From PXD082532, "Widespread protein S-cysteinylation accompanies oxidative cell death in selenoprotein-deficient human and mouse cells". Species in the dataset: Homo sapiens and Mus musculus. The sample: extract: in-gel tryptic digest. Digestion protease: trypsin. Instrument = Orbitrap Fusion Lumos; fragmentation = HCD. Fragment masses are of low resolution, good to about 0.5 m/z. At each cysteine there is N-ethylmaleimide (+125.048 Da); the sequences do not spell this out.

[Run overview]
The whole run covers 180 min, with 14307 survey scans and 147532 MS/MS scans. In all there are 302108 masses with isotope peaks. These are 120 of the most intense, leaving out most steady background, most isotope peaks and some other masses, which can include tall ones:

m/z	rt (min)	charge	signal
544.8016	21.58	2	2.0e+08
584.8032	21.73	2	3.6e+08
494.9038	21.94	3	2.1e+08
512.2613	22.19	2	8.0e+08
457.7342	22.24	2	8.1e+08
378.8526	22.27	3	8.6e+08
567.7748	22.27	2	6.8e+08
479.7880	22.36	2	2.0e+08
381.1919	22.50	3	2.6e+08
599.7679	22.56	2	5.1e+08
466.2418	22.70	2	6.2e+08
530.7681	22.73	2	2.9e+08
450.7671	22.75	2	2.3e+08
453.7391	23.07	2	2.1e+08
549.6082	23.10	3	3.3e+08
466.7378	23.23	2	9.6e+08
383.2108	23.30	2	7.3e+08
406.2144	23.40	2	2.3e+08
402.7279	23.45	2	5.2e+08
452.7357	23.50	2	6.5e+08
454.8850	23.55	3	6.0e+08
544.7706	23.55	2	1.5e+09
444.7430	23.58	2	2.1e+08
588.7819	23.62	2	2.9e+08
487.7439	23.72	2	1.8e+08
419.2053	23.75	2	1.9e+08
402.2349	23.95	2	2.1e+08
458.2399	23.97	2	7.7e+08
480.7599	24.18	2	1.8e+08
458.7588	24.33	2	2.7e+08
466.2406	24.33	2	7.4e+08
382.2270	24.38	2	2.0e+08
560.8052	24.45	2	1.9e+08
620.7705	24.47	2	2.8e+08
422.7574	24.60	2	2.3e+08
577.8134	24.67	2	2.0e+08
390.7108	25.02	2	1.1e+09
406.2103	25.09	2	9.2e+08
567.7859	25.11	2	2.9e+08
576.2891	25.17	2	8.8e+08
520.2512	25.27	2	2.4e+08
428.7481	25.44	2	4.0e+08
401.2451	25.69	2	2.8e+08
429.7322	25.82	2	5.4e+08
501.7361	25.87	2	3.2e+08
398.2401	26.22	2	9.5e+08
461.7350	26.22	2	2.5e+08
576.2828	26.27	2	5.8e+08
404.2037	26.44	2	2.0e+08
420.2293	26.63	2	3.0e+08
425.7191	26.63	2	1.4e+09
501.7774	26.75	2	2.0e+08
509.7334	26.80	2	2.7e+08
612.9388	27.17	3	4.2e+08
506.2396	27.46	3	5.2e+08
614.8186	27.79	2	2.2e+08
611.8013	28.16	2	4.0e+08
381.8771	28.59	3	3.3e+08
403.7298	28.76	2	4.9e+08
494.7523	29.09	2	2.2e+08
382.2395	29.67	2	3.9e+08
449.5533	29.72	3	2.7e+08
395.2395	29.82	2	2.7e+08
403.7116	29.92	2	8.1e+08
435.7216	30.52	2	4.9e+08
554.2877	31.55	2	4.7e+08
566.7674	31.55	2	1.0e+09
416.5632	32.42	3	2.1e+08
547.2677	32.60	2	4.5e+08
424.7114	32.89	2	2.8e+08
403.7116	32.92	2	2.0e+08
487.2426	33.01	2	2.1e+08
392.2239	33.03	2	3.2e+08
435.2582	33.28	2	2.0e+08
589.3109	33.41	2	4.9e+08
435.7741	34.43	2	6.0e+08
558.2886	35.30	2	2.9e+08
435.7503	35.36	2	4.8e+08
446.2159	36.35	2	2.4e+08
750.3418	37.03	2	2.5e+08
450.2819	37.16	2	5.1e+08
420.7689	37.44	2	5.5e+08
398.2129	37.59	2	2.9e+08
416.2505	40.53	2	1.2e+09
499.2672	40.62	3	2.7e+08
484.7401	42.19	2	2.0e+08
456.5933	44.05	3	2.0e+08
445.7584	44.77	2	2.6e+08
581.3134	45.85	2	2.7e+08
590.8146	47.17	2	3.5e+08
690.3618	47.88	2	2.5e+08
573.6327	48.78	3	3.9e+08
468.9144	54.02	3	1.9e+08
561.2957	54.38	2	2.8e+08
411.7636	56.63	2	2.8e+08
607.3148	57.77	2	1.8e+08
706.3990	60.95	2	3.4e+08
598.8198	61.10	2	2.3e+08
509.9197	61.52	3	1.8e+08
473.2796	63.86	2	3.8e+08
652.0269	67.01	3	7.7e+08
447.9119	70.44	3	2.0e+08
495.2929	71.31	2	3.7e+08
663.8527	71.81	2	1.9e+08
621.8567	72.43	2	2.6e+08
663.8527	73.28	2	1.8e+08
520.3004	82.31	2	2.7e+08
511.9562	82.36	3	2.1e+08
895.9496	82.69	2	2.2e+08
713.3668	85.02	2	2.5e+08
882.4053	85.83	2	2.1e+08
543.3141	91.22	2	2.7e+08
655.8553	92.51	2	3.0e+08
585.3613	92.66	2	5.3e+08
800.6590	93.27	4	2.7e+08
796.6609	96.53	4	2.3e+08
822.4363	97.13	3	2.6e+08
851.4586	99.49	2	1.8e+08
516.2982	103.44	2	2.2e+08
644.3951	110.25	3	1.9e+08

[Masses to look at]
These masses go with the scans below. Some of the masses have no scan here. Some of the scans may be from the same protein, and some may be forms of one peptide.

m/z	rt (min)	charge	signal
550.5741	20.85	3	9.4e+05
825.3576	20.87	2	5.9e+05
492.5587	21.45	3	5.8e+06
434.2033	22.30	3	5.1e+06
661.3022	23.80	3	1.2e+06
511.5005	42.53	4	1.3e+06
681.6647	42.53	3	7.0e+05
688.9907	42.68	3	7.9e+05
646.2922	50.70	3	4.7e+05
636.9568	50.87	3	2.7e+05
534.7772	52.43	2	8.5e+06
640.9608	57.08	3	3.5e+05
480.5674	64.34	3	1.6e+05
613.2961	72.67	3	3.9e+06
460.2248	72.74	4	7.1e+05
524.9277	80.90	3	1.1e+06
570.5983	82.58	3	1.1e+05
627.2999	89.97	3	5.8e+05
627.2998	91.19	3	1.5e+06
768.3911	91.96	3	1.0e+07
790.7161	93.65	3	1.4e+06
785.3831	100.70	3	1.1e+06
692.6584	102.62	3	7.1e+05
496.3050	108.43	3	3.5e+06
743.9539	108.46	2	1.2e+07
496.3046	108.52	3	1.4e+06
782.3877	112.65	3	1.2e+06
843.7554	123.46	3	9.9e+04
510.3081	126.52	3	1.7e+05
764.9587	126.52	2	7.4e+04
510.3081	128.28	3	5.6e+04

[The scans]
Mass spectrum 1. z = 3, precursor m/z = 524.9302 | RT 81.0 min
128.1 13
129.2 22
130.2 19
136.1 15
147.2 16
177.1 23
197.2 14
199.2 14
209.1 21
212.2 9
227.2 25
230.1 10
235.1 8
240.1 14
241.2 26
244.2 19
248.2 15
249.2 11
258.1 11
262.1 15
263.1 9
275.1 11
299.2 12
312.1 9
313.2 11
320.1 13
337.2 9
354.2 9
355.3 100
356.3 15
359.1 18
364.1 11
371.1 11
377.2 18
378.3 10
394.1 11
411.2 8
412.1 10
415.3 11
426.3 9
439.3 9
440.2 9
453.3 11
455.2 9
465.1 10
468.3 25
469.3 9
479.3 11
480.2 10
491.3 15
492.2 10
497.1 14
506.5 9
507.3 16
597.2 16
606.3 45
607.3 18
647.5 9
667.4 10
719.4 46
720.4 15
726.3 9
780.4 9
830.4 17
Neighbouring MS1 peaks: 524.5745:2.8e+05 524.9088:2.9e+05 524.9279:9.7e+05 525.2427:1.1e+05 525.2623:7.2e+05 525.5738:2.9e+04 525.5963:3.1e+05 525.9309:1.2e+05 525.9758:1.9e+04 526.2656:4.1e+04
Top candidate: (ac)-IAQLEEQLDNETK [strong, 90%]
From: Myosin-9 (MYH9, P35579, Homo sapiens)
Assigned peaks:
m/z 128.1: a1
m/z 147.2: y1
m/z 199.2: a2
m/z 209.1: b2-18
m/z 227.2: b2
m/z 248.2: y2
m/z 337.2: b3-18
m/z 355.3: b3
m/z 356.3: b3 isotope
m/z 377.2: y3
m/z 468.3: b4
m/z 469.3: b4 isotope
m/z 491.3: y4
m/z 606.3: y5
m/z 607.3: y5 isotope
m/z 719.4: y6
m/z 720.4: y6 isotope
m/z 726.3: b6

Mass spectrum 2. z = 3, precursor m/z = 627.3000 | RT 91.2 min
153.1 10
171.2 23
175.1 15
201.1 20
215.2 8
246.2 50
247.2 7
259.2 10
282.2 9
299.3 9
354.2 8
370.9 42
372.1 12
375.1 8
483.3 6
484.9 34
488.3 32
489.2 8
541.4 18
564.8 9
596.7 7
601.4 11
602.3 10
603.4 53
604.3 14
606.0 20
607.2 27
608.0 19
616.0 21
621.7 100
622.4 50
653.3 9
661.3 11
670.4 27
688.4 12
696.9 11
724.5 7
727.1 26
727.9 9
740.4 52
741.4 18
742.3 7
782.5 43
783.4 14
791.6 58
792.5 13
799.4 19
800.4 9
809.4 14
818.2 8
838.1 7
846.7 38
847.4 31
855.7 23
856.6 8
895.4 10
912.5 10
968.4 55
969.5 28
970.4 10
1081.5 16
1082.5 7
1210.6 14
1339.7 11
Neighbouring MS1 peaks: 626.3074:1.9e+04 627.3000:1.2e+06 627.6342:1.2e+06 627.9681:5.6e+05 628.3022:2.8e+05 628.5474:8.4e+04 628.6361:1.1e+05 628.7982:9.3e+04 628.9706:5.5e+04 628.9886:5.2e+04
Top candidate: (ac)-KQELEEICHDLEAR [strong, 90%]
From: Myosin-9 (MYH9, P35579, Homo sapiens)
Assigned peaks:
m/z 171.2: b1
m/z 175.1: y1
m/z 246.2: y2
m/z 282.2: b2-17
m/z 299.3: b2
m/z 370.9: y6^2+
m/z 484.9: y7^2+
m/z 488.3: y4
m/z 489.2: y4 isotope
m/z 541.4: b4 or y8^2+
m/z 596.7: y9-18^2+
m/z 603.4: y5
m/z 604.3: y5 isotope
m/z 606.0: y9^2+
m/z 621.7: prec-18^3+
m/z 653.3: b5-17
m/z 661.3: y10-18^2+
m/z 670.4: b5
m/z 696.9: b10^2+
m/z 727.1: y11^2+
m/z 740.4: y6
m/z 741.4: y6 isotope
m/z 782.5: y12-18^2+ or b6-17
m/z 791.6: y12^2+
m/z 799.4: b6
m/z 800.4: b6 isotope
m/z 818.2: b12^2+
m/z 855.7: y13^2+
m/z 912.5: b7
m/z 968.4: y7
m/z 969.5: y7 isotope
m/z 1081.5: y8
m/z 1082.5: y8 isotope
m/z 1210.6: y9
m/z 1339.7: y10

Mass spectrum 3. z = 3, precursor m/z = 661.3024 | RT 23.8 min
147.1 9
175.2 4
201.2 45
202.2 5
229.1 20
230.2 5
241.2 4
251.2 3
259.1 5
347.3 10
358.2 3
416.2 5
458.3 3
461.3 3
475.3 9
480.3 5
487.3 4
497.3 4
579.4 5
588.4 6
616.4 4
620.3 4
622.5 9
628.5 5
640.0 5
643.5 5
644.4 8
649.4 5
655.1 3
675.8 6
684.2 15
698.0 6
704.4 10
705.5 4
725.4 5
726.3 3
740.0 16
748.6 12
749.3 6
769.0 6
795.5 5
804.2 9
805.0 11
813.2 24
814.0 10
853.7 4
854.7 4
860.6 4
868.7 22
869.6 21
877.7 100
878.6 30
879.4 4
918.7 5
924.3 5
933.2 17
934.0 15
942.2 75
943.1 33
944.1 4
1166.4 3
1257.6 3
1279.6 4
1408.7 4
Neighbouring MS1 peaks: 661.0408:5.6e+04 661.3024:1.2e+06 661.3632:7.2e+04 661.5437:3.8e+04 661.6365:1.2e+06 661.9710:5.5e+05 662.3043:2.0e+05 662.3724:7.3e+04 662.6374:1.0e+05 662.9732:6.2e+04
Top candidate: VEEEEERCQHLQAEK [very strong, 99%]
From: Myosin-9 (MYH9, P35579, Homo sapiens)
Assigned peaks:
m/z 147.1: y1
m/z 201.2: a2
m/z 229.1: b2
m/z 259.1: y2-17
m/z 347.3: y3
m/z 358.2: b3
m/z 458.3: y4-17
m/z 475.3: y4
m/z 487.3: b4
m/z 588.4: y5
m/z 620.3: b9-18^2+
m/z 684.2: y10^2+
m/z 698.0: b10^2+
m/z 725.4: y6
m/z 748.6: y11^2+
m/z 804.2: y12-18^2+ or y12-17^2+
m/z 813.2: y12^2+
m/z 868.7: y13-18^2+
m/z 877.7: y13^2+
m/z 933.2: y14-18^2+
m/z 942.2: y14^2+
m/z 1257.6: b9

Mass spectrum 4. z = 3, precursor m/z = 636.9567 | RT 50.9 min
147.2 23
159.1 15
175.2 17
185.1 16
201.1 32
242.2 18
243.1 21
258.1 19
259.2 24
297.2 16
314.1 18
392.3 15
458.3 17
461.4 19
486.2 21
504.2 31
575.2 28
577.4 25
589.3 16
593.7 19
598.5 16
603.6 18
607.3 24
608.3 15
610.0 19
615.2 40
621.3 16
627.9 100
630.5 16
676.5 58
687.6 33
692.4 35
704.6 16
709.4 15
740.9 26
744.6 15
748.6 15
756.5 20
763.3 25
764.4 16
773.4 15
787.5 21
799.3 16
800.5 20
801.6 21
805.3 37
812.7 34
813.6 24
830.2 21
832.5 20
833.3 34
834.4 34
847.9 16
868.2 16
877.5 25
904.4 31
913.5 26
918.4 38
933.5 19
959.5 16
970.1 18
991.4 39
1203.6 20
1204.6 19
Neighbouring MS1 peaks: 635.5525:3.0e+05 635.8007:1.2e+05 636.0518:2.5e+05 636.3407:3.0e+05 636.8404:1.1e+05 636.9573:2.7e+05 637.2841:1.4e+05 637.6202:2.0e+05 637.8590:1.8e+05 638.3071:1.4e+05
Top candidate: KM(ox)EDSVGCLETAEEVK [very strong, 99%]
From: Myosin-9 (MYH9, P35579, Homo sapiens)
Assigned peaks:
m/z 147.2: y1
m/z 258.1: b2-18
m/z 486.2: y4-18
m/z 504.2: y4
m/z 575.2: y5
m/z 607.3: b5
m/z 676.5: y6
m/z 763.3: b7
m/z 764.4: b7 isotope
m/z 805.3: y7
m/z 832.5: b14^2+
m/z 918.4: y8
m/z 991.4: b8
m/z 1203.6: y10
m/z 1204.6: y10 isotope

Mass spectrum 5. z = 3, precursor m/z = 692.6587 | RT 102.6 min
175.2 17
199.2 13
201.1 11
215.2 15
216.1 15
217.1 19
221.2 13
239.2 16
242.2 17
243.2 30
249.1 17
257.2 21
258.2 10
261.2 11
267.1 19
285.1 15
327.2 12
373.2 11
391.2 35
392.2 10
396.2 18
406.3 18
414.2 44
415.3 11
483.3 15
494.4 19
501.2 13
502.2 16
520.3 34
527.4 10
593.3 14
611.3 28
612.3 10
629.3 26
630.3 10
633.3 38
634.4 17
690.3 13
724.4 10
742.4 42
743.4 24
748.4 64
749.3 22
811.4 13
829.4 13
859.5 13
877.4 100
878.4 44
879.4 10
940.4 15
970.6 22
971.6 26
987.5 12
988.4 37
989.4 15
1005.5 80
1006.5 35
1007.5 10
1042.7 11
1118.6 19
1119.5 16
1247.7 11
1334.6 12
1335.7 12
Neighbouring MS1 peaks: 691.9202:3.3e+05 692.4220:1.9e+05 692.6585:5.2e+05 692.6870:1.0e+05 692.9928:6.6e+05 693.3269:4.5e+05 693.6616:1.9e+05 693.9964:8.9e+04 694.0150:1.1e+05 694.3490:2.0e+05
Top candidate: (ac)-ELESQISELQEDLESER [moderate, 80%]
From: Myosin-9 (MYH9, P35579, Homo sapiens), if the peptide is right
Assigned peaks:
m/z 175.2: y1
m/z 257.2: a2
m/z 267.1: b2-18
m/z 285.1: b2
m/z 373.2: y3-18
m/z 391.2: y3
m/z 392.2: y3 isotope
m/z 396.2: b3-18
m/z 414.2: b3
m/z 415.3: b3 isotope
m/z 483.3: b4-18
m/z 494.4: y8-18^2+
m/z 501.2: b4
m/z 502.2: y4-18
m/z 520.3: y4
m/z 527.4: b9-18^2+
m/z 611.3: b5-18
m/z 629.3: b5
m/z 630.3: b5 isotope
m/z 633.3: y5
m/z 634.4: y5 isotope
m/z 724.4: y12^2+ or b6-18
m/z 742.4: b6
m/z 743.4: b6 isotope
m/z 748.4: y6
m/z 749.3: y6 isotope
m/z 811.4: b7-18
m/z 829.4: b7
m/z 877.4: y7
m/z 878.4: y7 isotope
m/z 940.4: b8-18
m/z 987.5: y8-18
m/z 988.4: y8-17
m/z 989.4: y8-17 isotope
m/z 1005.5: y8
m/z 1006.5: y8 isotope
m/z 1118.6: y9
m/z 1119.5: y9 isotope
m/z 1247.7: y10
m/z 1334.6: y11
m/z 1335.7: y11 isotope

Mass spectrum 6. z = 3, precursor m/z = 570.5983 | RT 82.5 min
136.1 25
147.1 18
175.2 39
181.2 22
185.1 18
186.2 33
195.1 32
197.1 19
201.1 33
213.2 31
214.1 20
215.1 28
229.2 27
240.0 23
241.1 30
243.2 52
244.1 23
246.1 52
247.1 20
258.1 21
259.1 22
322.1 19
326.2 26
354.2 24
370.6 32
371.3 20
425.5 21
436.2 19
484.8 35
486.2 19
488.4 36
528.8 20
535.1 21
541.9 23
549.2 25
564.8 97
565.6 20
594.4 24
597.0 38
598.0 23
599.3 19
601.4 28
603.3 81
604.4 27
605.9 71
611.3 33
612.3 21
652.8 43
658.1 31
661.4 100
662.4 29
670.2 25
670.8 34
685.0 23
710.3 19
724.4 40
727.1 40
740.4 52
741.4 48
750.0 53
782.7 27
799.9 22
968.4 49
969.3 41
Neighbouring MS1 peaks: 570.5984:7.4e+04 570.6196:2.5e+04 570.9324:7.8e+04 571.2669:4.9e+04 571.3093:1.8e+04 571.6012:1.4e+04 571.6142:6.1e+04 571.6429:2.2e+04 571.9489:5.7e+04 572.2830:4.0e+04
Against scan 2, the neutral mass is about 170.11 Da lighter. Recurring here: scan 2's y4, y5, y6, y6^2+, y7, y7^2+, y9^2+ and y11^2+.
Top candidate: QELEEICHDLEAR [very strong, 99%]
From: Myosin-9 (MYH9, P35579, Homo sapiens)
Assigned peaks:
m/z 175.2: y1
m/z 229.2: y2-17
m/z 240.0: b2-18
m/z 241.1: b2-17
m/z 246.1: y2
m/z 258.1: b2
m/z 354.2: b3-17
m/z 370.6: y6^2+
m/z 484.8: y7^2+
m/z 486.2: b7^2+
m/z 488.4: y4
m/z 564.8: prec-18^3+
m/z 603.3: y5
m/z 604.4: y5 isotope
m/z 605.9: y9^2+
m/z 670.2: y10^2+
m/z 727.1: y11^2+
m/z 740.4: y6
m/z 968.4: y7

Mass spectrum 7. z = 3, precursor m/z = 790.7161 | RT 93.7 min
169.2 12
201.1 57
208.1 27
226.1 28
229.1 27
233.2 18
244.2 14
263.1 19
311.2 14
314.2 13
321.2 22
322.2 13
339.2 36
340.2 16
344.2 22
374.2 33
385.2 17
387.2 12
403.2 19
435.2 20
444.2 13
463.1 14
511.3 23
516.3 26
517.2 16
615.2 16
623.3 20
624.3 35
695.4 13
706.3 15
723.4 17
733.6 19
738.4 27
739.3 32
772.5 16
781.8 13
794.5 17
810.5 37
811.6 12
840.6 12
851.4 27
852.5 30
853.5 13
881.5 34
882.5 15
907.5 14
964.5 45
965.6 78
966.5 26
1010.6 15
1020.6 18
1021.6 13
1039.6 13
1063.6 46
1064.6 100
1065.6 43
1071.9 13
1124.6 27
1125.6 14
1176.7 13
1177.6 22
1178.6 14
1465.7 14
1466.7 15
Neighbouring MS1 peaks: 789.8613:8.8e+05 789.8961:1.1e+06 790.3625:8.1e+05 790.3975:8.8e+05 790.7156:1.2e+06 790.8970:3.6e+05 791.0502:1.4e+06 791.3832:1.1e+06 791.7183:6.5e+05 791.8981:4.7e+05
Top candidate: VEDM(ox)AELTCLNEASVLHNLK [very strong, 99%]
From: Myosin-9 (MYH9, P35579, Homo sapiens) (or a close relative)
Assigned peaks:
m/z 201.1: a2
m/z 229.1: b2
m/z 344.2: b3
m/z 374.2: y3
m/z 463.1: a4
m/z 511.3: y4
m/z 624.3: y5
m/z 723.4: y6
m/z 733.6: y12^2+
m/z 810.5: y7
m/z 811.6: y7 isotope
m/z 840.6: y14^2+
m/z 881.5: y8
m/z 882.5: y8 isotope
m/z 1010.6: y9
m/z 1071.9: y18^2+
m/z 1124.6: y10
m/z 1125.6: y10 isotope
m/z 1465.7: y12
m/z 1466.7: y12 isotope

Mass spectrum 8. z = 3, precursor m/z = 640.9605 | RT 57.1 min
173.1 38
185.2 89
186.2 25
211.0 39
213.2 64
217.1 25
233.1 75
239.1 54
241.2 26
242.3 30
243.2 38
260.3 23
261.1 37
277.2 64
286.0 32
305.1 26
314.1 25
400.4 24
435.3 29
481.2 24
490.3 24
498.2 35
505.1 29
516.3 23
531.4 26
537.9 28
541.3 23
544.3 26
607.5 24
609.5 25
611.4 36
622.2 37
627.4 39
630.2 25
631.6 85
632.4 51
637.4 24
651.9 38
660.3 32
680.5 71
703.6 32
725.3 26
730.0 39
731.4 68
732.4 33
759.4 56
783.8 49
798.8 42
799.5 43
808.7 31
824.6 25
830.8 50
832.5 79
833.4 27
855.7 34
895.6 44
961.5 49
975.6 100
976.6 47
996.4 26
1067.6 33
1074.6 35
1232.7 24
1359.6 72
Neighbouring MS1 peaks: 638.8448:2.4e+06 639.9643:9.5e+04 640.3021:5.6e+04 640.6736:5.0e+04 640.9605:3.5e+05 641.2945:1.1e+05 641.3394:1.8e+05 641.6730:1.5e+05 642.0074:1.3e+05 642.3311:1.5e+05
Top candidate: MEDSVGCLETAEEVKR [very strong, 99%]
From: Myosin-9 (MYH9, P35579, Homo sapiens)
Assigned peaks:
m/z 233.1: a2
m/z 261.1: b2
m/z 516.3: y13^3+
m/z 531.4: y4
m/z 537.9: y9^2+
m/z 544.3: b5-18
m/z 631.6: b11^2+
m/z 651.9: y10^2+
m/z 660.3: y5
m/z 680.5: y11^2+
m/z 730.0: y12^2+
m/z 731.4: y6
m/z 732.4: y6 isotope
m/z 830.8: y14^2+
m/z 832.5: y7
m/z 833.4: y7 isotope
m/z 895.6: y15^2+
m/z 961.5: y8
m/z 1074.6: y9
m/z 1359.6: y11

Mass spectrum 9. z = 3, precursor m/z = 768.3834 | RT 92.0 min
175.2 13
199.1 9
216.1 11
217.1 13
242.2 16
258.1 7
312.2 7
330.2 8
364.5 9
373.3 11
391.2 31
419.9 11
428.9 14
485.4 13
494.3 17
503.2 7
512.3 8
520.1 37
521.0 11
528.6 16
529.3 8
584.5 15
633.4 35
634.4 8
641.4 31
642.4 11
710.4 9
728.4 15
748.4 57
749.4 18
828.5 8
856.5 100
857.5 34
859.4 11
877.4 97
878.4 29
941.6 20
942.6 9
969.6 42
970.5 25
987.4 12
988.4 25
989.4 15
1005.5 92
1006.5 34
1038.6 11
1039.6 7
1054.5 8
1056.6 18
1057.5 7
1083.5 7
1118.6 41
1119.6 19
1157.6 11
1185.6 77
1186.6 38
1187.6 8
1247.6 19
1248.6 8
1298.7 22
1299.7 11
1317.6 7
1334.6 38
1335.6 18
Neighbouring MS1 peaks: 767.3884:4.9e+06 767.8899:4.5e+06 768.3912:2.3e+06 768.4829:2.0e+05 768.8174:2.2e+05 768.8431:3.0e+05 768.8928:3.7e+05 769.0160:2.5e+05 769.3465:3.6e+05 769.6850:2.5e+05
Top candidate: IRELESQISELQEDLESER [very strong, 99%]
From: Myosin-9 (MYH9, P35579, Homo sapiens)
Assigned peaks:
m/z 175.2: y1
m/z 242.2: a2
m/z 312.2: b5-18^2+
m/z 373.3: y3-18
m/z 391.2: y3
m/z 428.9: b7^2+
m/z 485.4: b8^2+
m/z 494.3: b4-18
m/z 512.3: b4
m/z 520.1: y4 or b9-18^2+
m/z 584.5: b10-18^2+
m/z 633.4: y5
m/z 634.4: y5 isotope
m/z 641.4: b5
m/z 642.4: b5 isotope
m/z 710.4: b6-18
m/z 728.4: b6
m/z 748.4: y6
m/z 749.4: y6 isotope
m/z 828.5: a7
m/z 856.5: b7
m/z 857.5: b7 isotope
m/z 859.4: y7-18
m/z 877.4: y7
m/z 878.4: y7 isotope
m/z 969.6: b8
m/z 970.5: b8 isotope
m/z 987.4: y8-18
m/z 988.4: y8-17
m/z 989.4: y8-17 isotope
m/z 1005.5: y8
m/z 1006.5: y8 isotope
m/z 1038.6: b9-18
m/z 1056.6: b9
m/z 1057.5: b9 isotope
m/z 1118.6: y9
m/z 1119.6: y9 isotope
m/z 1185.6: b10
m/z 1186.6: b10 isotope
m/z 1247.6: y10
m/z 1248.6: y10 isotope
m/z 1298.7: b11
m/z 1299.7: b11 isotope
m/z 1317.6: y11-17
m/z 1334.6: y11
m/z 1335.6: y11 isotope

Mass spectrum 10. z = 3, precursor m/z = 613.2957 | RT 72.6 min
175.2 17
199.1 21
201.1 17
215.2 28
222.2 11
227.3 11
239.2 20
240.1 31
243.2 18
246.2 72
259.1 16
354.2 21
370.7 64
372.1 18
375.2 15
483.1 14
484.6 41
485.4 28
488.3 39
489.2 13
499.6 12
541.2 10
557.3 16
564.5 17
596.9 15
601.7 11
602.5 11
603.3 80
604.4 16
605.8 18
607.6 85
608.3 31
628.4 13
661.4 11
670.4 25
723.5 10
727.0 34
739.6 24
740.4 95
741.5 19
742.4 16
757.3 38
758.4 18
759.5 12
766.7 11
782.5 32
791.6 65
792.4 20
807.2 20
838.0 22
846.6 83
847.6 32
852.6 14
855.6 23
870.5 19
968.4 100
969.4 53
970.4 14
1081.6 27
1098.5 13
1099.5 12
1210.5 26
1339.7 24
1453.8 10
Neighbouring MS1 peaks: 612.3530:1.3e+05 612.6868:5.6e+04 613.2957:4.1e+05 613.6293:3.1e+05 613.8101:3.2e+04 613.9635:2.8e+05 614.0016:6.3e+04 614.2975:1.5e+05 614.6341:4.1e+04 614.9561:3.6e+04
Relative to scan 2, this peptide measures about 42.01 Da lighter. Shared peaks include that scan's y7^2+, y8, y9, y9^2+, y10, y11^2+, y12^2+ and y13^2+. Shifted by that mass: that scan's b5 to 628.4, b6 to 757.3, b7 to 870.5.
Top candidate: KQELEEICHDLEAR [very strong, 99%]
From: Myosin-9 (MYH9, P35579, Homo sapiens)
Assigned peaks:
m/z 175.2: y1
m/z 239.2: b2-18
m/z 240.1: b2-17
m/z 246.2: y2
m/z 370.7: y6^2+
m/z 375.2: y3
m/z 484.6: y7^2+
m/z 488.3: y4
m/z 489.2: y4 isotope
m/z 596.9: y9-18^2+
m/z 603.3: y5
m/z 604.4: y5 isotope
m/z 605.8: y9^2+
m/z 607.6: prec-18^3+
m/z 628.4: b5
m/z 661.4: y10-18^2+
m/z 670.4: y10^2+
m/z 723.5: b11-18^2+
m/z 727.0: y11^2+
m/z 740.4: y6
m/z 741.5: y6 isotope
m/z 757.3: b6
m/z 758.4: b6 isotope
m/z 791.6: y12^2+
m/z 855.6: y13^2+
m/z 870.5: b7
m/z 968.4: y7
m/z 969.4: y7 isotope
m/z 1081.6: y8
m/z 1098.5: b8
m/z 1210.5: y9
m/z 1339.7: y10

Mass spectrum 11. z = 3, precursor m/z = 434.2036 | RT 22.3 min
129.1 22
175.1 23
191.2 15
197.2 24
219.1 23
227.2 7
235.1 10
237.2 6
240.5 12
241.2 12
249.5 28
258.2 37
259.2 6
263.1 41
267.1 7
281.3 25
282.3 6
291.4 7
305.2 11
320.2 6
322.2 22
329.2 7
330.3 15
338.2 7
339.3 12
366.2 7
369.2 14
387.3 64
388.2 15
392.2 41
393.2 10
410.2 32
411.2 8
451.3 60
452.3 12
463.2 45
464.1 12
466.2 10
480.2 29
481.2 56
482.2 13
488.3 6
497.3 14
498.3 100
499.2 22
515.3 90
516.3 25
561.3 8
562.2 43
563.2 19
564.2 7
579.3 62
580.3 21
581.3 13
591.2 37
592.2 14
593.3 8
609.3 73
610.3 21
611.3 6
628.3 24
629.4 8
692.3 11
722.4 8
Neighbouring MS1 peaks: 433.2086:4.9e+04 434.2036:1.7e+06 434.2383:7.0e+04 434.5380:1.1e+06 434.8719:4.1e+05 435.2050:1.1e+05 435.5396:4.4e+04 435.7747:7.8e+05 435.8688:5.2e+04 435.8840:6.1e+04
Top candidate: (ac)-THEAQIQEM(ox)R [strong, 90%]
From: Myosin-9 (MYH9, P35579, Homo sapiens)
Assigned peaks:
m/z 175.1: y1
m/z 241.2: b4^2+
m/z 263.1: b2-18
m/z 305.2: b5^2+ or y2-17
m/z 322.2: y2
m/z 392.2: b3-18
m/z 393.2: b3-18 isotope
m/z 410.2: b3
m/z 411.2: b3 isotope
m/z 451.3: y3
m/z 452.3: y3 isotope
m/z 463.2: b4-18
m/z 464.1: b4-18 isotope
m/z 481.2: b4
m/z 482.2: b4 isotope
m/z 561.3: y4-18
m/z 579.3: y4
m/z 580.3: y4 isotope
m/z 609.3: b5
m/z 610.3: b5 isotope
m/z 692.3: y5
m/z 722.4: b6

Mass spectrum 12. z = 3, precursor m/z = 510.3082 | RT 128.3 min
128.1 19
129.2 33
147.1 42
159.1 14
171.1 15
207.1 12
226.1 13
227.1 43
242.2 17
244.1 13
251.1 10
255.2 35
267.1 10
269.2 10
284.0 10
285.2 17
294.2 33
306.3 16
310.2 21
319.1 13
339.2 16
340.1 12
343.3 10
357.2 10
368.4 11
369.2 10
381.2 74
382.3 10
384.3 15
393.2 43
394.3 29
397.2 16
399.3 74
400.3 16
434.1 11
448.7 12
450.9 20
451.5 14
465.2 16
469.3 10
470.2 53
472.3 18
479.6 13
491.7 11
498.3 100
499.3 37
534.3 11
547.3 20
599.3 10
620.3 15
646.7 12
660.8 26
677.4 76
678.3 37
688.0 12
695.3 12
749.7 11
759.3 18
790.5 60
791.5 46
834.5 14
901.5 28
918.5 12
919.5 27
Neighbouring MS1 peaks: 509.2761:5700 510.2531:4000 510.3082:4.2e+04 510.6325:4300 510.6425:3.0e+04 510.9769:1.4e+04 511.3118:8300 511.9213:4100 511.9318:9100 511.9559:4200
Top candidate: (ac)-VISGVLQLGNIVFK [strong, 90%]
From: Myosin-9 (MYH9, P35579, Homo sapiens)
Assigned peaks:
m/z 129.2: y1-18
m/z 147.1: y1
m/z 227.1: a2
m/z 255.2: b2
m/z 294.2: y2
m/z 339.2: y6^2+
m/z 381.2: b4-18
m/z 382.3: b4-18 isotope
m/z 393.2: y3
m/z 399.3: b4
m/z 400.3: b4 isotope
m/z 498.3: b5
m/z 499.3: b5 isotope
m/z 620.3: y5
m/z 677.4: y6
m/z 678.3: y6 isotope
m/z 790.5: y7
m/z 834.5: b8-18
m/z 901.5: y8-17
m/z 918.5: y8

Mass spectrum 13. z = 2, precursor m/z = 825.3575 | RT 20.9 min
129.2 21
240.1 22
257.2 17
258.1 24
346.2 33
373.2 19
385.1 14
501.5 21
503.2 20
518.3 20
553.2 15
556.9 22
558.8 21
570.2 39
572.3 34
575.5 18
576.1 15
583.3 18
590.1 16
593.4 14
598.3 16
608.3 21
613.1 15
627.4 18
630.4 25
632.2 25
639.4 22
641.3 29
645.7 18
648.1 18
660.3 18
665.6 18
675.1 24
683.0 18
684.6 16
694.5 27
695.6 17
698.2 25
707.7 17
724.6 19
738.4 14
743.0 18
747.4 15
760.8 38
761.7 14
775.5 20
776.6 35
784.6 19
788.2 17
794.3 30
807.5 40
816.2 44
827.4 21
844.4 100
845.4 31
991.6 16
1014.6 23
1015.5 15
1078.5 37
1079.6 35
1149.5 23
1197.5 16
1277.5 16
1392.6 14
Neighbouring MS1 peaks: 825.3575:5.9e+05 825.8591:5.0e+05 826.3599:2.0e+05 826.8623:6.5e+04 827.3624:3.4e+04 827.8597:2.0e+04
Top candidate: (ac)-NTDQASM(ox)PDNTAAQK [strong, 85%]
From: Myosin-9 (MYH9, P35579, Homo sapiens) (or a close relative)
Assigned peaks:
m/z 240.1: b2-18
m/z 257.2: y2-18
m/z 258.1: b2
m/z 346.2: y3
m/z 373.2: b3
m/z 518.3: y5
m/z 572.3: b5
m/z 575.5: y11^2+
m/z 632.2: y6
m/z 639.4: y12^2+
m/z 641.3: b6-18
m/z 747.4: y7 or y14^2+
m/z 788.2: b7-18
m/z 816.2: prec-18^2+
m/z 827.4: y8-17
m/z 844.4: y8
m/z 845.4: y8 isotope
m/z 991.6: y9
m/z 1078.5: y10
m/z 1149.5: y11
m/z 1277.5: y12
m/z 1392.6: y13

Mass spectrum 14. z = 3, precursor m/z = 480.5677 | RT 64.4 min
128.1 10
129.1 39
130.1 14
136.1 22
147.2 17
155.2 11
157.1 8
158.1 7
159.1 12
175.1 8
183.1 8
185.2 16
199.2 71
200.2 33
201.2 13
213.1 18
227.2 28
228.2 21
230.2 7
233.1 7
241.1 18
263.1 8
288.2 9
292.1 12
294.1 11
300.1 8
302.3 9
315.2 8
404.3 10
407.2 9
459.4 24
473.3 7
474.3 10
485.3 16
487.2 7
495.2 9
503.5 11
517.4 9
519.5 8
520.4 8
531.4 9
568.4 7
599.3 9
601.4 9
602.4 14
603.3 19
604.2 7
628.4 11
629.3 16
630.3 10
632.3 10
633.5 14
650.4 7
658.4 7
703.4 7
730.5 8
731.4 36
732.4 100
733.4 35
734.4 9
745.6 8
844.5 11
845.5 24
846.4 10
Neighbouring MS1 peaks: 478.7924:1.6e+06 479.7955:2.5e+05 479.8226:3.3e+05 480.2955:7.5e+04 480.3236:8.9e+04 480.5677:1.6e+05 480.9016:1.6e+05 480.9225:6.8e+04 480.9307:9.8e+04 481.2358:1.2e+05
Top candidate: (+26)-VDYKADEWLM(ox)K [weak, 40%]
From: Myosin-9 (MYH9, P35579, Homo sapiens) (or a close relative), if the peptide is right
Assigned peaks:
m/z 129.1: y1-18
m/z 136.1: immonium Y
m/z 147.2: y1
m/z 159.1: immonium W
m/z 213.1: a2
m/z 241.1: b2
m/z 294.1: y2
m/z 302.3: b5^2+
m/z 404.3: b3
m/z 407.2: y3
m/z 517.4: b8^2+
m/z 603.3: b5
m/z 604.2: b5 isotope

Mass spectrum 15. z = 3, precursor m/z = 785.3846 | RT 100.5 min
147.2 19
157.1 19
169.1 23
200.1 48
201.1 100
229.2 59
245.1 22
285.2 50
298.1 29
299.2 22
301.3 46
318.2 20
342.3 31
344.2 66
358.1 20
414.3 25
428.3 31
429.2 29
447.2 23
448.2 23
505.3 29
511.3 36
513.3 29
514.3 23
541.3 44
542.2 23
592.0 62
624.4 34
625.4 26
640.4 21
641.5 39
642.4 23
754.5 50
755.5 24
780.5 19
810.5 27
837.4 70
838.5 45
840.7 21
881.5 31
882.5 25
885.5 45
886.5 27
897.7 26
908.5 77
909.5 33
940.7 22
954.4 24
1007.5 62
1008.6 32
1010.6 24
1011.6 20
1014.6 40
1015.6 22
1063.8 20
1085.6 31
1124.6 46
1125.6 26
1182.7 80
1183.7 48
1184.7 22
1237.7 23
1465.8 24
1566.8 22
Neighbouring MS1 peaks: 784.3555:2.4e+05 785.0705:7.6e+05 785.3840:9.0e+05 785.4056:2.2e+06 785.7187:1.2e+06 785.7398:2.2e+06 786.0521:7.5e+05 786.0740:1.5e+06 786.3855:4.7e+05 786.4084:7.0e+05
Against scan 7, this peptide measures about 15.99 Da lighter. The peaks in common include that scan's y4, y5, y7, y8, y9, y10, y12 and y14^2+. Shifted by that mass, divided by the ion's charge: scan 7's y18^2+ to 1063.8.
Top candidate: VEDMAELTCLNEASVLHNLK [very strong, 99%]
From: Myosin-9 (MYH9, P35579, Homo sapiens) (or a close relative)
Assigned peaks:
m/z 147.2: y1
m/z 201.1: a2
m/z 229.2: b2
m/z 344.2: b3
m/z 447.2: a4
m/z 511.3: y4
m/z 624.4: y5
m/z 810.5: y7
m/z 840.7: y14^2+
m/z 881.5: y8
m/z 940.7: y16^2+
m/z 1010.6: y9
m/z 1063.8: y18^2+
m/z 1124.6: y10
m/z 1125.6: y10 isotope
m/z 1237.7: y11
m/z 1465.8: y12
m/z 1566.8: y13

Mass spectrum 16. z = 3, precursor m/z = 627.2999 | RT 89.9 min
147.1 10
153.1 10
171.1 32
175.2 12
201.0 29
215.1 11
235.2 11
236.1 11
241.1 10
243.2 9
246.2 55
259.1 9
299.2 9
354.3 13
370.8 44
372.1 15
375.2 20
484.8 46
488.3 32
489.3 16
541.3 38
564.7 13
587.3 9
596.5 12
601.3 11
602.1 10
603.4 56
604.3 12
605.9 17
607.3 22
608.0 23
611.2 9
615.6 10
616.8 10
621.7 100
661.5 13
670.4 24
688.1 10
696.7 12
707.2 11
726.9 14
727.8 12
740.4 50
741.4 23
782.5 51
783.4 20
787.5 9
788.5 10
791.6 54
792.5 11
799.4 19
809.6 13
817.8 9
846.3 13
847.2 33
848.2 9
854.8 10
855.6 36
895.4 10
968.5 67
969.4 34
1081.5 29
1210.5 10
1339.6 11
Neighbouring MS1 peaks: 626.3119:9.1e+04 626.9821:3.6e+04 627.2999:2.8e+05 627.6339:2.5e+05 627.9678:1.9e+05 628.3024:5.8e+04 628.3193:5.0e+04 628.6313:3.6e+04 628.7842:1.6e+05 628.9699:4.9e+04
The same precursor as scan 2. Shared peaks include that scan's y7^2+, y8, y9, y9^2+, y10, y11^2+, y12^2+ and y13^2+.
Top candidate: (ac)-KQELEEICHDLEAR [strong, 90%]
From: Myosin-9 (MYH9, P35579, Homo sapiens)
Assigned peaks:
m/z 171.1: b1
m/z 175.2: y1
m/z 246.2: y2
m/z 299.2: b2
m/z 370.8: y6^2+
m/z 375.2: y3
m/z 484.8: y7^2+
m/z 488.3: y4
m/z 541.3: b4 or y8^2+
m/z 603.4: y5
m/z 604.3: y5 isotope
m/z 605.9: y9^2+
m/z 661.5: y10-18^2+
m/z 670.4: b5 or y10^2+
m/z 726.9: y11^2+
m/z 740.4: y6
m/z 741.4: y6 isotope
m/z 791.6: y12^2+
m/z 799.4: b6
m/z 817.8: b12^2+
m/z 855.6: y13^2+
m/z 968.5: y7
m/z 969.4: y7 isotope
m/z 1081.5: y8
m/z 1210.5: y9
m/z 1339.6: y10

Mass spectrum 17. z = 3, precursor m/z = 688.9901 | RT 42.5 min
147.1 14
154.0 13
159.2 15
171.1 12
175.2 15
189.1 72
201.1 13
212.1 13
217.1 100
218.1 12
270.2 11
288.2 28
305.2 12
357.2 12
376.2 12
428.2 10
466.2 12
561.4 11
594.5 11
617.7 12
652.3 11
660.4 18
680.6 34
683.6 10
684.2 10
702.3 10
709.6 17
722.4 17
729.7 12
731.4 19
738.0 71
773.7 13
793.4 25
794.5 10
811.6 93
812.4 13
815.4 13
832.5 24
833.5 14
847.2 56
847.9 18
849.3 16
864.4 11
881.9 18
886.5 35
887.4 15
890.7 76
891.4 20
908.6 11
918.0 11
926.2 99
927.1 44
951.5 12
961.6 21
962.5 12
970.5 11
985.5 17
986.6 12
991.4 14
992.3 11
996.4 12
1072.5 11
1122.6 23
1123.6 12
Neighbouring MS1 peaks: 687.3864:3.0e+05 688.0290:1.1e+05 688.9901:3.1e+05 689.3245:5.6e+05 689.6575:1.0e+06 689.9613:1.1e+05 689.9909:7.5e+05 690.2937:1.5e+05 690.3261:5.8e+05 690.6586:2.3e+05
Against scan 4, the neutral mass is about 156.10 Da heavier. Shared peaks include scan 4's b8. Shifted by that mass: scan 4's y4 to 660.4 (y5 here), y5 to 731.4 (y6 here), y7 to 961.6 (y8 here).
Top candidate: KM(ox)EDSVGCLETAEEVKR [strong, 90%]
From: Myosin-9 (MYH9, P35579, Homo sapiens)
Assigned peaks:
m/z 175.2: y1
m/z 617.7: b10^2+
m/z 652.3: y10^2+
m/z 660.4: y5
m/z 680.6: y11^2+
m/z 731.4: y6
m/z 773.7: y13^2+
m/z 815.4: y7-17
m/z 832.5: y7 or b14^2+
m/z 881.9: b15^2+
m/z 886.5: y15-18^2+
m/z 961.6: y8
m/z 962.5: y8 isotope
m/z 991.4: b8
m/z 992.3: b8 isotope

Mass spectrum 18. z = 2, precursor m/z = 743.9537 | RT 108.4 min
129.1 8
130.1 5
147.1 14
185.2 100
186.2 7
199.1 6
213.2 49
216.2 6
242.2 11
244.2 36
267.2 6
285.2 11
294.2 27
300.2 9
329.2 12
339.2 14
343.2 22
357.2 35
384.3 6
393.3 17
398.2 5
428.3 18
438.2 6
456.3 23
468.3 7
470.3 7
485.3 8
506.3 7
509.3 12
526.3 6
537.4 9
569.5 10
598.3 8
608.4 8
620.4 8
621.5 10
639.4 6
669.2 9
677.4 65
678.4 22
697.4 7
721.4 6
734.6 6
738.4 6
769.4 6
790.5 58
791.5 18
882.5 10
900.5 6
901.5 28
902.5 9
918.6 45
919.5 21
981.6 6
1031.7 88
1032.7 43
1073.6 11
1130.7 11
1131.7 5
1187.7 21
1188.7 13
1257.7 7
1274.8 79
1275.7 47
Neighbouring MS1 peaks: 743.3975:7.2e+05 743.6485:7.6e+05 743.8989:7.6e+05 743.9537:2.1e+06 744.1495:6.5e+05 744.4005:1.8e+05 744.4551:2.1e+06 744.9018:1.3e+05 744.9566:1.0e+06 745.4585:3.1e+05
Relative to scan 12, this peptide measures about 42.01 Da lighter. The peaks in common include that scan's y1, y2, y3, y5, y6, y7 and y8. Shifted by that mass: scan 12's b2 to 213.2, b4 to 357.2, b5 to 456.3.
Top candidate: VISGVLQLGNIVFK [very strong, 99%]
From: Myosin-9 (MYH9, P35579, Homo sapiens)
Assigned peaks:
m/z 129.1: y1-18
m/z 147.1: y1
m/z 185.2: a2
m/z 213.2: b2
m/z 294.2: y2
m/z 300.2: b3
m/z 329.2: a4
m/z 339.2: b4-18
m/z 357.2: b4
m/z 393.3: y3
m/z 428.3: a5
m/z 438.2: b5-18
m/z 456.3: b5
m/z 506.3: y4
m/z 569.5: b6
m/z 620.4: y5
m/z 677.4: y6
m/z 678.4: y6 isotope
m/z 697.4: b7
m/z 790.5: y7
m/z 791.5: y7 isotope
m/z 900.5: y8-18
m/z 901.5: y8-17
m/z 902.5: y8-17 isotope
m/z 918.6: y8
m/z 919.5: y8 isotope
m/z 981.6: b10
m/z 1031.7: y9
m/z 1032.7: y9 isotope
m/z 1130.7: y10
m/z 1131.7: y10 isotope
m/z 1187.7: y11
m/z 1188.7: y11 isotope
m/z 1257.7: y12-17
m/z 1274.8: y12
m/z 1275.7: y12 isotope

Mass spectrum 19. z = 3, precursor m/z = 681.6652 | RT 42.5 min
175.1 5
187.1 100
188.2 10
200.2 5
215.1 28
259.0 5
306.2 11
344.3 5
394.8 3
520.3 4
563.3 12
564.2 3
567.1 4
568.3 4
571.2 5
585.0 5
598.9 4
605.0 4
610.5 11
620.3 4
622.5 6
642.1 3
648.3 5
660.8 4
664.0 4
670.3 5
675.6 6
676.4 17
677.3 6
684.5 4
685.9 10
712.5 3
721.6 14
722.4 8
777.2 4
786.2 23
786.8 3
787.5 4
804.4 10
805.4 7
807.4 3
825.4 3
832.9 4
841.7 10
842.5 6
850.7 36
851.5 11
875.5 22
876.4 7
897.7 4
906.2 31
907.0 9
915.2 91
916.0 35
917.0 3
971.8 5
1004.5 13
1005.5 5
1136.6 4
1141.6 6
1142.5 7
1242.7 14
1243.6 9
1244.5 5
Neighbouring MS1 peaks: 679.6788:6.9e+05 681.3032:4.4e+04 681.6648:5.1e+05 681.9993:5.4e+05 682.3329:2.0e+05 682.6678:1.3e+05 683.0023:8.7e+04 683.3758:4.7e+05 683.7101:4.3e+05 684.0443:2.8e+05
Top candidate: TLEEEAKTHEAQIQEMR [very strong, 99%]
From: Myosin-9 (MYH9, P35579, Homo sapiens)
Assigned peaks:
m/z 175.1: y1
m/z 187.1: a2
m/z 215.1: b2
m/z 306.2: y2
m/z 344.3: b3
m/z 520.3: b9^2+
m/z 563.3: y4
m/z 564.2: y4 isotope
m/z 571.2: y9^2+
m/z 585.0: b10^2+
m/z 610.5: y15^3+
m/z 620.3: b11^2+
m/z 676.4: y5
m/z 677.3: y5 isotope
m/z 684.5: b12^2+
m/z 685.9: y11^2+
m/z 721.6: y12^2+
m/z 786.2: y13^2+
m/z 804.4: y6
m/z 841.7: y14-18^2+
m/z 850.7: y14^2+
m/z 875.5: y7
m/z 876.4: y7 isotope
m/z 906.2: y15-18^2+
m/z 915.2: y15^2+
m/z 1004.5: y8
m/z 1005.5: y8 isotope
m/z 1141.6: y9
m/z 1242.7: y10
m/z 1243.6: y10 isotope

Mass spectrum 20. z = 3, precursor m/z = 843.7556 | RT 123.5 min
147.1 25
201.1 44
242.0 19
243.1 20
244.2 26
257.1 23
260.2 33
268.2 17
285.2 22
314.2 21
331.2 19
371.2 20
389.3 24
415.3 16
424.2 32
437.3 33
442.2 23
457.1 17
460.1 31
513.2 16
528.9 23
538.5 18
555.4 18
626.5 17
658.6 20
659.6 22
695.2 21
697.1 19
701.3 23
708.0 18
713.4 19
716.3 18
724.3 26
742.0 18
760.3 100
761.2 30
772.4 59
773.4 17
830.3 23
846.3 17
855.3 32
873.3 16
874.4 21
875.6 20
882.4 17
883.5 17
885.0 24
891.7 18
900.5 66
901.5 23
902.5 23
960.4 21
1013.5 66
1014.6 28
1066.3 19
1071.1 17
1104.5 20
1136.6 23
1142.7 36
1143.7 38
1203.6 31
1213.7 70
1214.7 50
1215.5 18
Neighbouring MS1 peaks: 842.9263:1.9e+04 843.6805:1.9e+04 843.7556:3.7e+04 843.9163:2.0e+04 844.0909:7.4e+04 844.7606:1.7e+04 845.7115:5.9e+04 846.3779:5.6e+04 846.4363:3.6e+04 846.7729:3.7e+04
Top candidate: (ac)-LEGDSTDLSDQIAELQAQIAELK [weak, 55%]
From: Myosin-9 (MYH9, P35579, Homo sapiens), if the peptide is right
Assigned peaks:
m/z 147.1: y1
m/z 257.1: a2
m/z 260.2: y2
m/z 285.2: b2
m/z 314.2: a3
m/z 371.2: y3-18
m/z 389.3: y3
m/z 437.3: b8^2+
m/z 457.1: b4
m/z 460.1: y4
m/z 555.4: y5-18
m/z 701.3: y6
m/z 760.3: b7
m/z 761.2: b7 isotope
m/z 772.4: y7
m/z 773.4: y7 isotope
m/z 855.3: b8-18
m/z 873.3: b8
m/z 883.5: y8-17
m/z 900.5: y8
m/z 901.5: y8 isotope
m/z 960.4: b9
m/z 1013.5: y9
m/z 1014.6: y9 isotope
m/z 1071.1: b20^2+
m/z 1142.7: y10
m/z 1203.6: b11
m/z 1213.7: y11
m/z 1214.7: y11 isotope

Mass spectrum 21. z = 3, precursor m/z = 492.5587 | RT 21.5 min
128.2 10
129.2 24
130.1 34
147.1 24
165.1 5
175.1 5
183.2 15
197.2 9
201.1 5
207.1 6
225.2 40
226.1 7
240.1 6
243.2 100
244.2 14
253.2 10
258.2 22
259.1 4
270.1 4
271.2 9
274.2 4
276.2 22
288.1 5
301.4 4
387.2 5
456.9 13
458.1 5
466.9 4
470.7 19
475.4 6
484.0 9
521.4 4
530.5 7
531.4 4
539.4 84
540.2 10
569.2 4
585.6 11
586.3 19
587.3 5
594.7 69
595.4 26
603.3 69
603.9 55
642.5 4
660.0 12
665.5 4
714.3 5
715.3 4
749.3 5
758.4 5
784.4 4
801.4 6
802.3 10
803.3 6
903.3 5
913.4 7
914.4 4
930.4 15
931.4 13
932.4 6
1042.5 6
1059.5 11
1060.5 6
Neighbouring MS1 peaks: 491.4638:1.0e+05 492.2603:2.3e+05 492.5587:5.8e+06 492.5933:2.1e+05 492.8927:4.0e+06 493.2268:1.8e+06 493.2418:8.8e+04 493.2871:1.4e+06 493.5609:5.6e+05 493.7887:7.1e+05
Top candidate: (ac)-DLQGRDEQSEEK [strong, 85%]
From: Myosin-9 (MYH9, P35579, Homo sapiens)
Assigned peaks:
m/z 129.2: y1-18
m/z 130.1: a1
m/z 147.1: y1
m/z 243.2: a2
m/z 253.2: b2-18
m/z 258.2: y2-18
m/z 271.2: b2
m/z 276.2: y2
m/z 387.2: y3-18
m/z 539.4: y9^2+
m/z 603.3: y10^2+
m/z 660.0: y11^2+
m/z 665.5: b11^2+
m/z 749.3: y6
m/z 1059.5: y9-18
m/z 1060.5: y9-18 isotope

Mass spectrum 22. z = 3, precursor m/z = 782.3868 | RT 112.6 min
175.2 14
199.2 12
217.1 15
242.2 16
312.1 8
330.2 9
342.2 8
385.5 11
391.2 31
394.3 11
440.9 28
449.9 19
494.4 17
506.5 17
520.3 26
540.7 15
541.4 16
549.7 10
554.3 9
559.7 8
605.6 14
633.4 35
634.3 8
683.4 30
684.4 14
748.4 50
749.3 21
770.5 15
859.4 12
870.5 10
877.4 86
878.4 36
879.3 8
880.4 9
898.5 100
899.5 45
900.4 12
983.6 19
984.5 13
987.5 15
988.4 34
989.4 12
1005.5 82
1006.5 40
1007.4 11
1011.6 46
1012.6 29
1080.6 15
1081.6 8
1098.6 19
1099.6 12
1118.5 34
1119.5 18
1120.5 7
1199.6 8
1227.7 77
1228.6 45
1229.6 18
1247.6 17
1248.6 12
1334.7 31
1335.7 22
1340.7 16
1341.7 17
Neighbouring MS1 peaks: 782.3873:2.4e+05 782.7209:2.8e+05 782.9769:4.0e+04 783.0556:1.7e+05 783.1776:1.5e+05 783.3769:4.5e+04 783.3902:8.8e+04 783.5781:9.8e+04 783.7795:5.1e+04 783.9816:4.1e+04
Relative to scan 9, this peptide measures about 42.01 Da heavier. Shared peaks include scan 9's y3, y5, y6, y7, y8, y9, y10 and y11. Moved by the same mass, divided by the ion's charge: that scan's b4 to 554.3, b5 to 683.4, b6 to 770.5, b7 to 898.5, b7^2+ to 449.9.
Top candidate: (ac)-IRELESQISELQEDLESER [moderate, 75%]
From: Myosin-9 (MYH9, P35579, Homo sapiens), if the peptide is right
Assigned peaks:
m/z 175.2: y1
m/z 312.1: b2
m/z 342.2: b5^2+
m/z 391.2: y3
m/z 449.9: b7^2+
m/z 506.5: b8^2+
m/z 520.3: y4
m/z 549.7: b9^2+
m/z 554.3: b4
m/z 559.7: y9^2+
m/z 605.6: b10-18^2+
m/z 633.4: y5
m/z 634.3: y5 isotope
m/z 683.4: b5
m/z 684.4: b5 isotope
m/z 748.4: y6
m/z 749.3: y6 isotope
m/z 770.5: b6
m/z 859.4: y7-18
m/z 870.5: a7
m/z 877.4: y7
m/z 878.4: y7 isotope
m/z 880.4: b7-18
m/z 898.5: b7
m/z 899.5: b7 isotope
m/z 983.6: a8
m/z 987.5: y8-18
m/z 988.4: y8-17
m/z 989.4: y8-17 isotope
m/z 1005.5: y8
m/z 1006.5: y8 isotope
m/z 1011.6: b8
m/z 1012.6: b8 isotope
m/z 1080.6: b9-18
m/z 1081.6: b9-18 isotope
m/z 1098.6: b9
m/z 1099.6: b9 isotope
m/z 1118.5: y9
m/z 1119.5: y9 isotope
m/z 1227.7: b10
m/z 1228.6: b10 isotope
m/z 1247.6: y10
m/z 1248.6: y10 isotope
m/z 1334.7: y11
m/z 1335.7: y11 isotope
m/z 1340.7: b11
m/z 1341.7: b11 isotope

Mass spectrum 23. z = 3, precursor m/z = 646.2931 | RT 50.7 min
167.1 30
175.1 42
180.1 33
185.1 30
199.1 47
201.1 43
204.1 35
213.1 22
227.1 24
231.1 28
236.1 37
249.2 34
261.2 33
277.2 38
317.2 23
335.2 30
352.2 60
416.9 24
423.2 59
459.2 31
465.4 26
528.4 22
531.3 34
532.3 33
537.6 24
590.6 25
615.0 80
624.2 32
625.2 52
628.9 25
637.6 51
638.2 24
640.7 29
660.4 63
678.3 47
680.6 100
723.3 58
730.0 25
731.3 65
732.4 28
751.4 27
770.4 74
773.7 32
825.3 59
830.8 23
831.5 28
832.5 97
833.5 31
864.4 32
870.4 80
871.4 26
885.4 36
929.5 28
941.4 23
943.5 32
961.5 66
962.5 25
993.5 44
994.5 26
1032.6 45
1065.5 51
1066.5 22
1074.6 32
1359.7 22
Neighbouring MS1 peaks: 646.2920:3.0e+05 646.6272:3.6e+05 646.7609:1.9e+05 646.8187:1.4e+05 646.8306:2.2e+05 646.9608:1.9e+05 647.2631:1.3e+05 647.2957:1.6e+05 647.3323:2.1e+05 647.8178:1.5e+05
Against scan 8, this peptide measures about 16.00 Da heavier. The peaks in common include that scan's y7, y8, y9, y9^2+, y11, y11^2+, y12^2+ and y14^2+. Shifted by that mass: that scan's b2 to 277.2.
Top candidate: M(ox)EDSVGCLETAEEVKR [very strong, 99%]
From: Myosin-9 (MYH9, P35579, Homo sapiens)
Assigned peaks:
m/z 175.1: y1
m/z 249.2: a2
m/z 277.2: b2
m/z 416.9: y7^2+
m/z 531.3: y4
m/z 537.6: y9^2+
m/z 640.7: prec-18^3+
m/z 660.4: y5
m/z 680.6: y11^2+
m/z 730.0: y12^2+
m/z 731.3: y6
m/z 732.4: y6 isotope
m/z 773.7: y13^2+
m/z 830.8: y14^2+
m/z 832.5: y7
m/z 833.5: y7 isotope
m/z 961.5: y8
m/z 962.5: y8 isotope
m/z 1074.6: y9
m/z 1359.7: y11

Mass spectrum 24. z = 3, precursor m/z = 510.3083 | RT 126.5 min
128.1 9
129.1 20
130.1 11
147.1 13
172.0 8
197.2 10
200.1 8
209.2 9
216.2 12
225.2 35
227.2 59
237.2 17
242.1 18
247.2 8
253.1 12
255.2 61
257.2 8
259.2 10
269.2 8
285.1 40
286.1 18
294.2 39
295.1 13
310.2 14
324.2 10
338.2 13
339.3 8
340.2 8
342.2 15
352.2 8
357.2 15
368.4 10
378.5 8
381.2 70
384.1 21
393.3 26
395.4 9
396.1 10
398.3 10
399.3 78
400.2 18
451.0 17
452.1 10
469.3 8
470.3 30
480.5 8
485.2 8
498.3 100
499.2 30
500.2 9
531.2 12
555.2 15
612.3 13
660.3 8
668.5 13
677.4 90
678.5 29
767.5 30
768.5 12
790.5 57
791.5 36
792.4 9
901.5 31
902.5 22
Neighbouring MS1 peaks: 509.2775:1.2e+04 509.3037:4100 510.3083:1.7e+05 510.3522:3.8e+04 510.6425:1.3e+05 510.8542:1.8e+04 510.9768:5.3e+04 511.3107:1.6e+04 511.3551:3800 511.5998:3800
The same precursor as scan 12, but 2 min earlier. The peaks in common include scan 12's b2, b4, b5, y1, y2, y3, y6 and y7.
Top candidate: (ac)-VISGVLQLGNIVFK [strong, 90%]
From: Myosin-9 (MYH9, P35579, Homo sapiens)
Assigned peaks:
m/z 129.1: y1-18
m/z 147.1: y1
m/z 197.2: y3^2+
m/z 227.2: a2
m/z 255.2: b2
m/z 294.2: y2
m/z 324.2: b3-18
m/z 342.2: b3
m/z 381.2: b4-18
m/z 393.3: y3
m/z 399.3: b4
m/z 400.2: b4 isotope
m/z 470.3: a5
m/z 498.3: b5
m/z 499.2: b5 isotope
m/z 677.4: y6
m/z 678.5: y6 isotope
m/z 790.5: y7
m/z 791.5: y7 isotope

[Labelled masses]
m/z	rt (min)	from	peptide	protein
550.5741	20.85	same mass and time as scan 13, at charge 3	(ac)-NTDQASM(ox)PDNTAAQK	MYH9 (or a close relative)
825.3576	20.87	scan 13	(ac)-NTDQASM(ox)PDNTAAQK	MYH9 (or a close relative)
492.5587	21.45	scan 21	(ac)-DLQGRDEQSEEK	MYH9
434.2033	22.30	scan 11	(ac)-THEAQIQEM(ox)R	MYH9
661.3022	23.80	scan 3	VEEEEERCQHLQAEK	MYH9
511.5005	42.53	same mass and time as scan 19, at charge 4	TLEEEAKTHEAQIQEMR	MYH9
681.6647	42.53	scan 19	TLEEEAKTHEAQIQEMR	MYH9
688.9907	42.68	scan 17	KM(ox)EDSVGCLETAEEVKR	MYH9
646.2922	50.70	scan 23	M(ox)EDSVGCLETAEEVKR	MYH9
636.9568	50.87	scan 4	KM(ox)EDSVGCLETAEEVK	MYH9
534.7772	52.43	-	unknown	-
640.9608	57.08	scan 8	MEDSVGCLETAEEVKR	MYH9
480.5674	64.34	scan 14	(+26)-VDYKADEWLM(ox)K (only a guess)	MYH9 (or a close relative), if the peptide is right
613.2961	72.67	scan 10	KQELEEICHDLEAR	MYH9
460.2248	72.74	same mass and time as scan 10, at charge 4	KQELEEICHDLEAR	MYH9
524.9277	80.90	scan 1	(ac)-IAQLEEQLDNETK	MYH9
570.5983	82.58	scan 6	QELEEICHDLEAR	MYH9
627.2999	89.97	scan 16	(ac)-KQELEEICHDLEAR	MYH9
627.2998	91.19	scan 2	(ac)-KQELEEICHDLEAR	MYH9
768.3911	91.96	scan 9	IRELESQISELQEDLESER	MYH9
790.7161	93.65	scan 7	VEDM(ox)AELTCLNEASVLHNLK	MYH9 (or a close relative)
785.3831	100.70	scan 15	VEDMAELTCLNEASVLHNLK	MYH9 (or a close relative)
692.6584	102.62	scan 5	(ac)-ELESQISELQEDLESER (uncertain)	MYH9, if the peptide is right
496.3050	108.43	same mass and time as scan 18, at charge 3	VISGVLQLGNIVFK	MYH9
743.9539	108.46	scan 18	VISGVLQLGNIVFK	MYH9
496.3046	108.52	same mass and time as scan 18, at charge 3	VISGVLQLGNIVFK	MYH9
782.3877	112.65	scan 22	(ac)-IRELESQISELQEDLESER (uncertain)	MYH9, if the peptide is right
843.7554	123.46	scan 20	(ac)-LEGDSTDLSDQIAELQAQIAELK (uncertain)	MYH9, if the peptide is right
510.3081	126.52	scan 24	(ac)-VISGVLQLGNIVFK	MYH9
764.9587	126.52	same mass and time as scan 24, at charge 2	(ac)-VISGVLQLGNIVFK	MYH9
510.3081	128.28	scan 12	(ac)-VISGVLQLGNIVFK	MYH9

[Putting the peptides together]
- Scans 1, 2, 3, 4, 6, 7, 8, 9, 10, 11, 12, 13, 15, 16, 17, 18, 19, 21, 23 and 24: 14 peptides of Myosin-9 (MYH9, P35579, Homo sapiens). These scans cover residues 83-102, 342-355, 359-373, 910-938, 1106-1124, 1175-1191, 1372-1388, 1572-1583 and 1816-1828 of its 1960 residues. 2 of the peptides could also come from a close relative. Scans 5, 14, 20 and 22 may belong here too.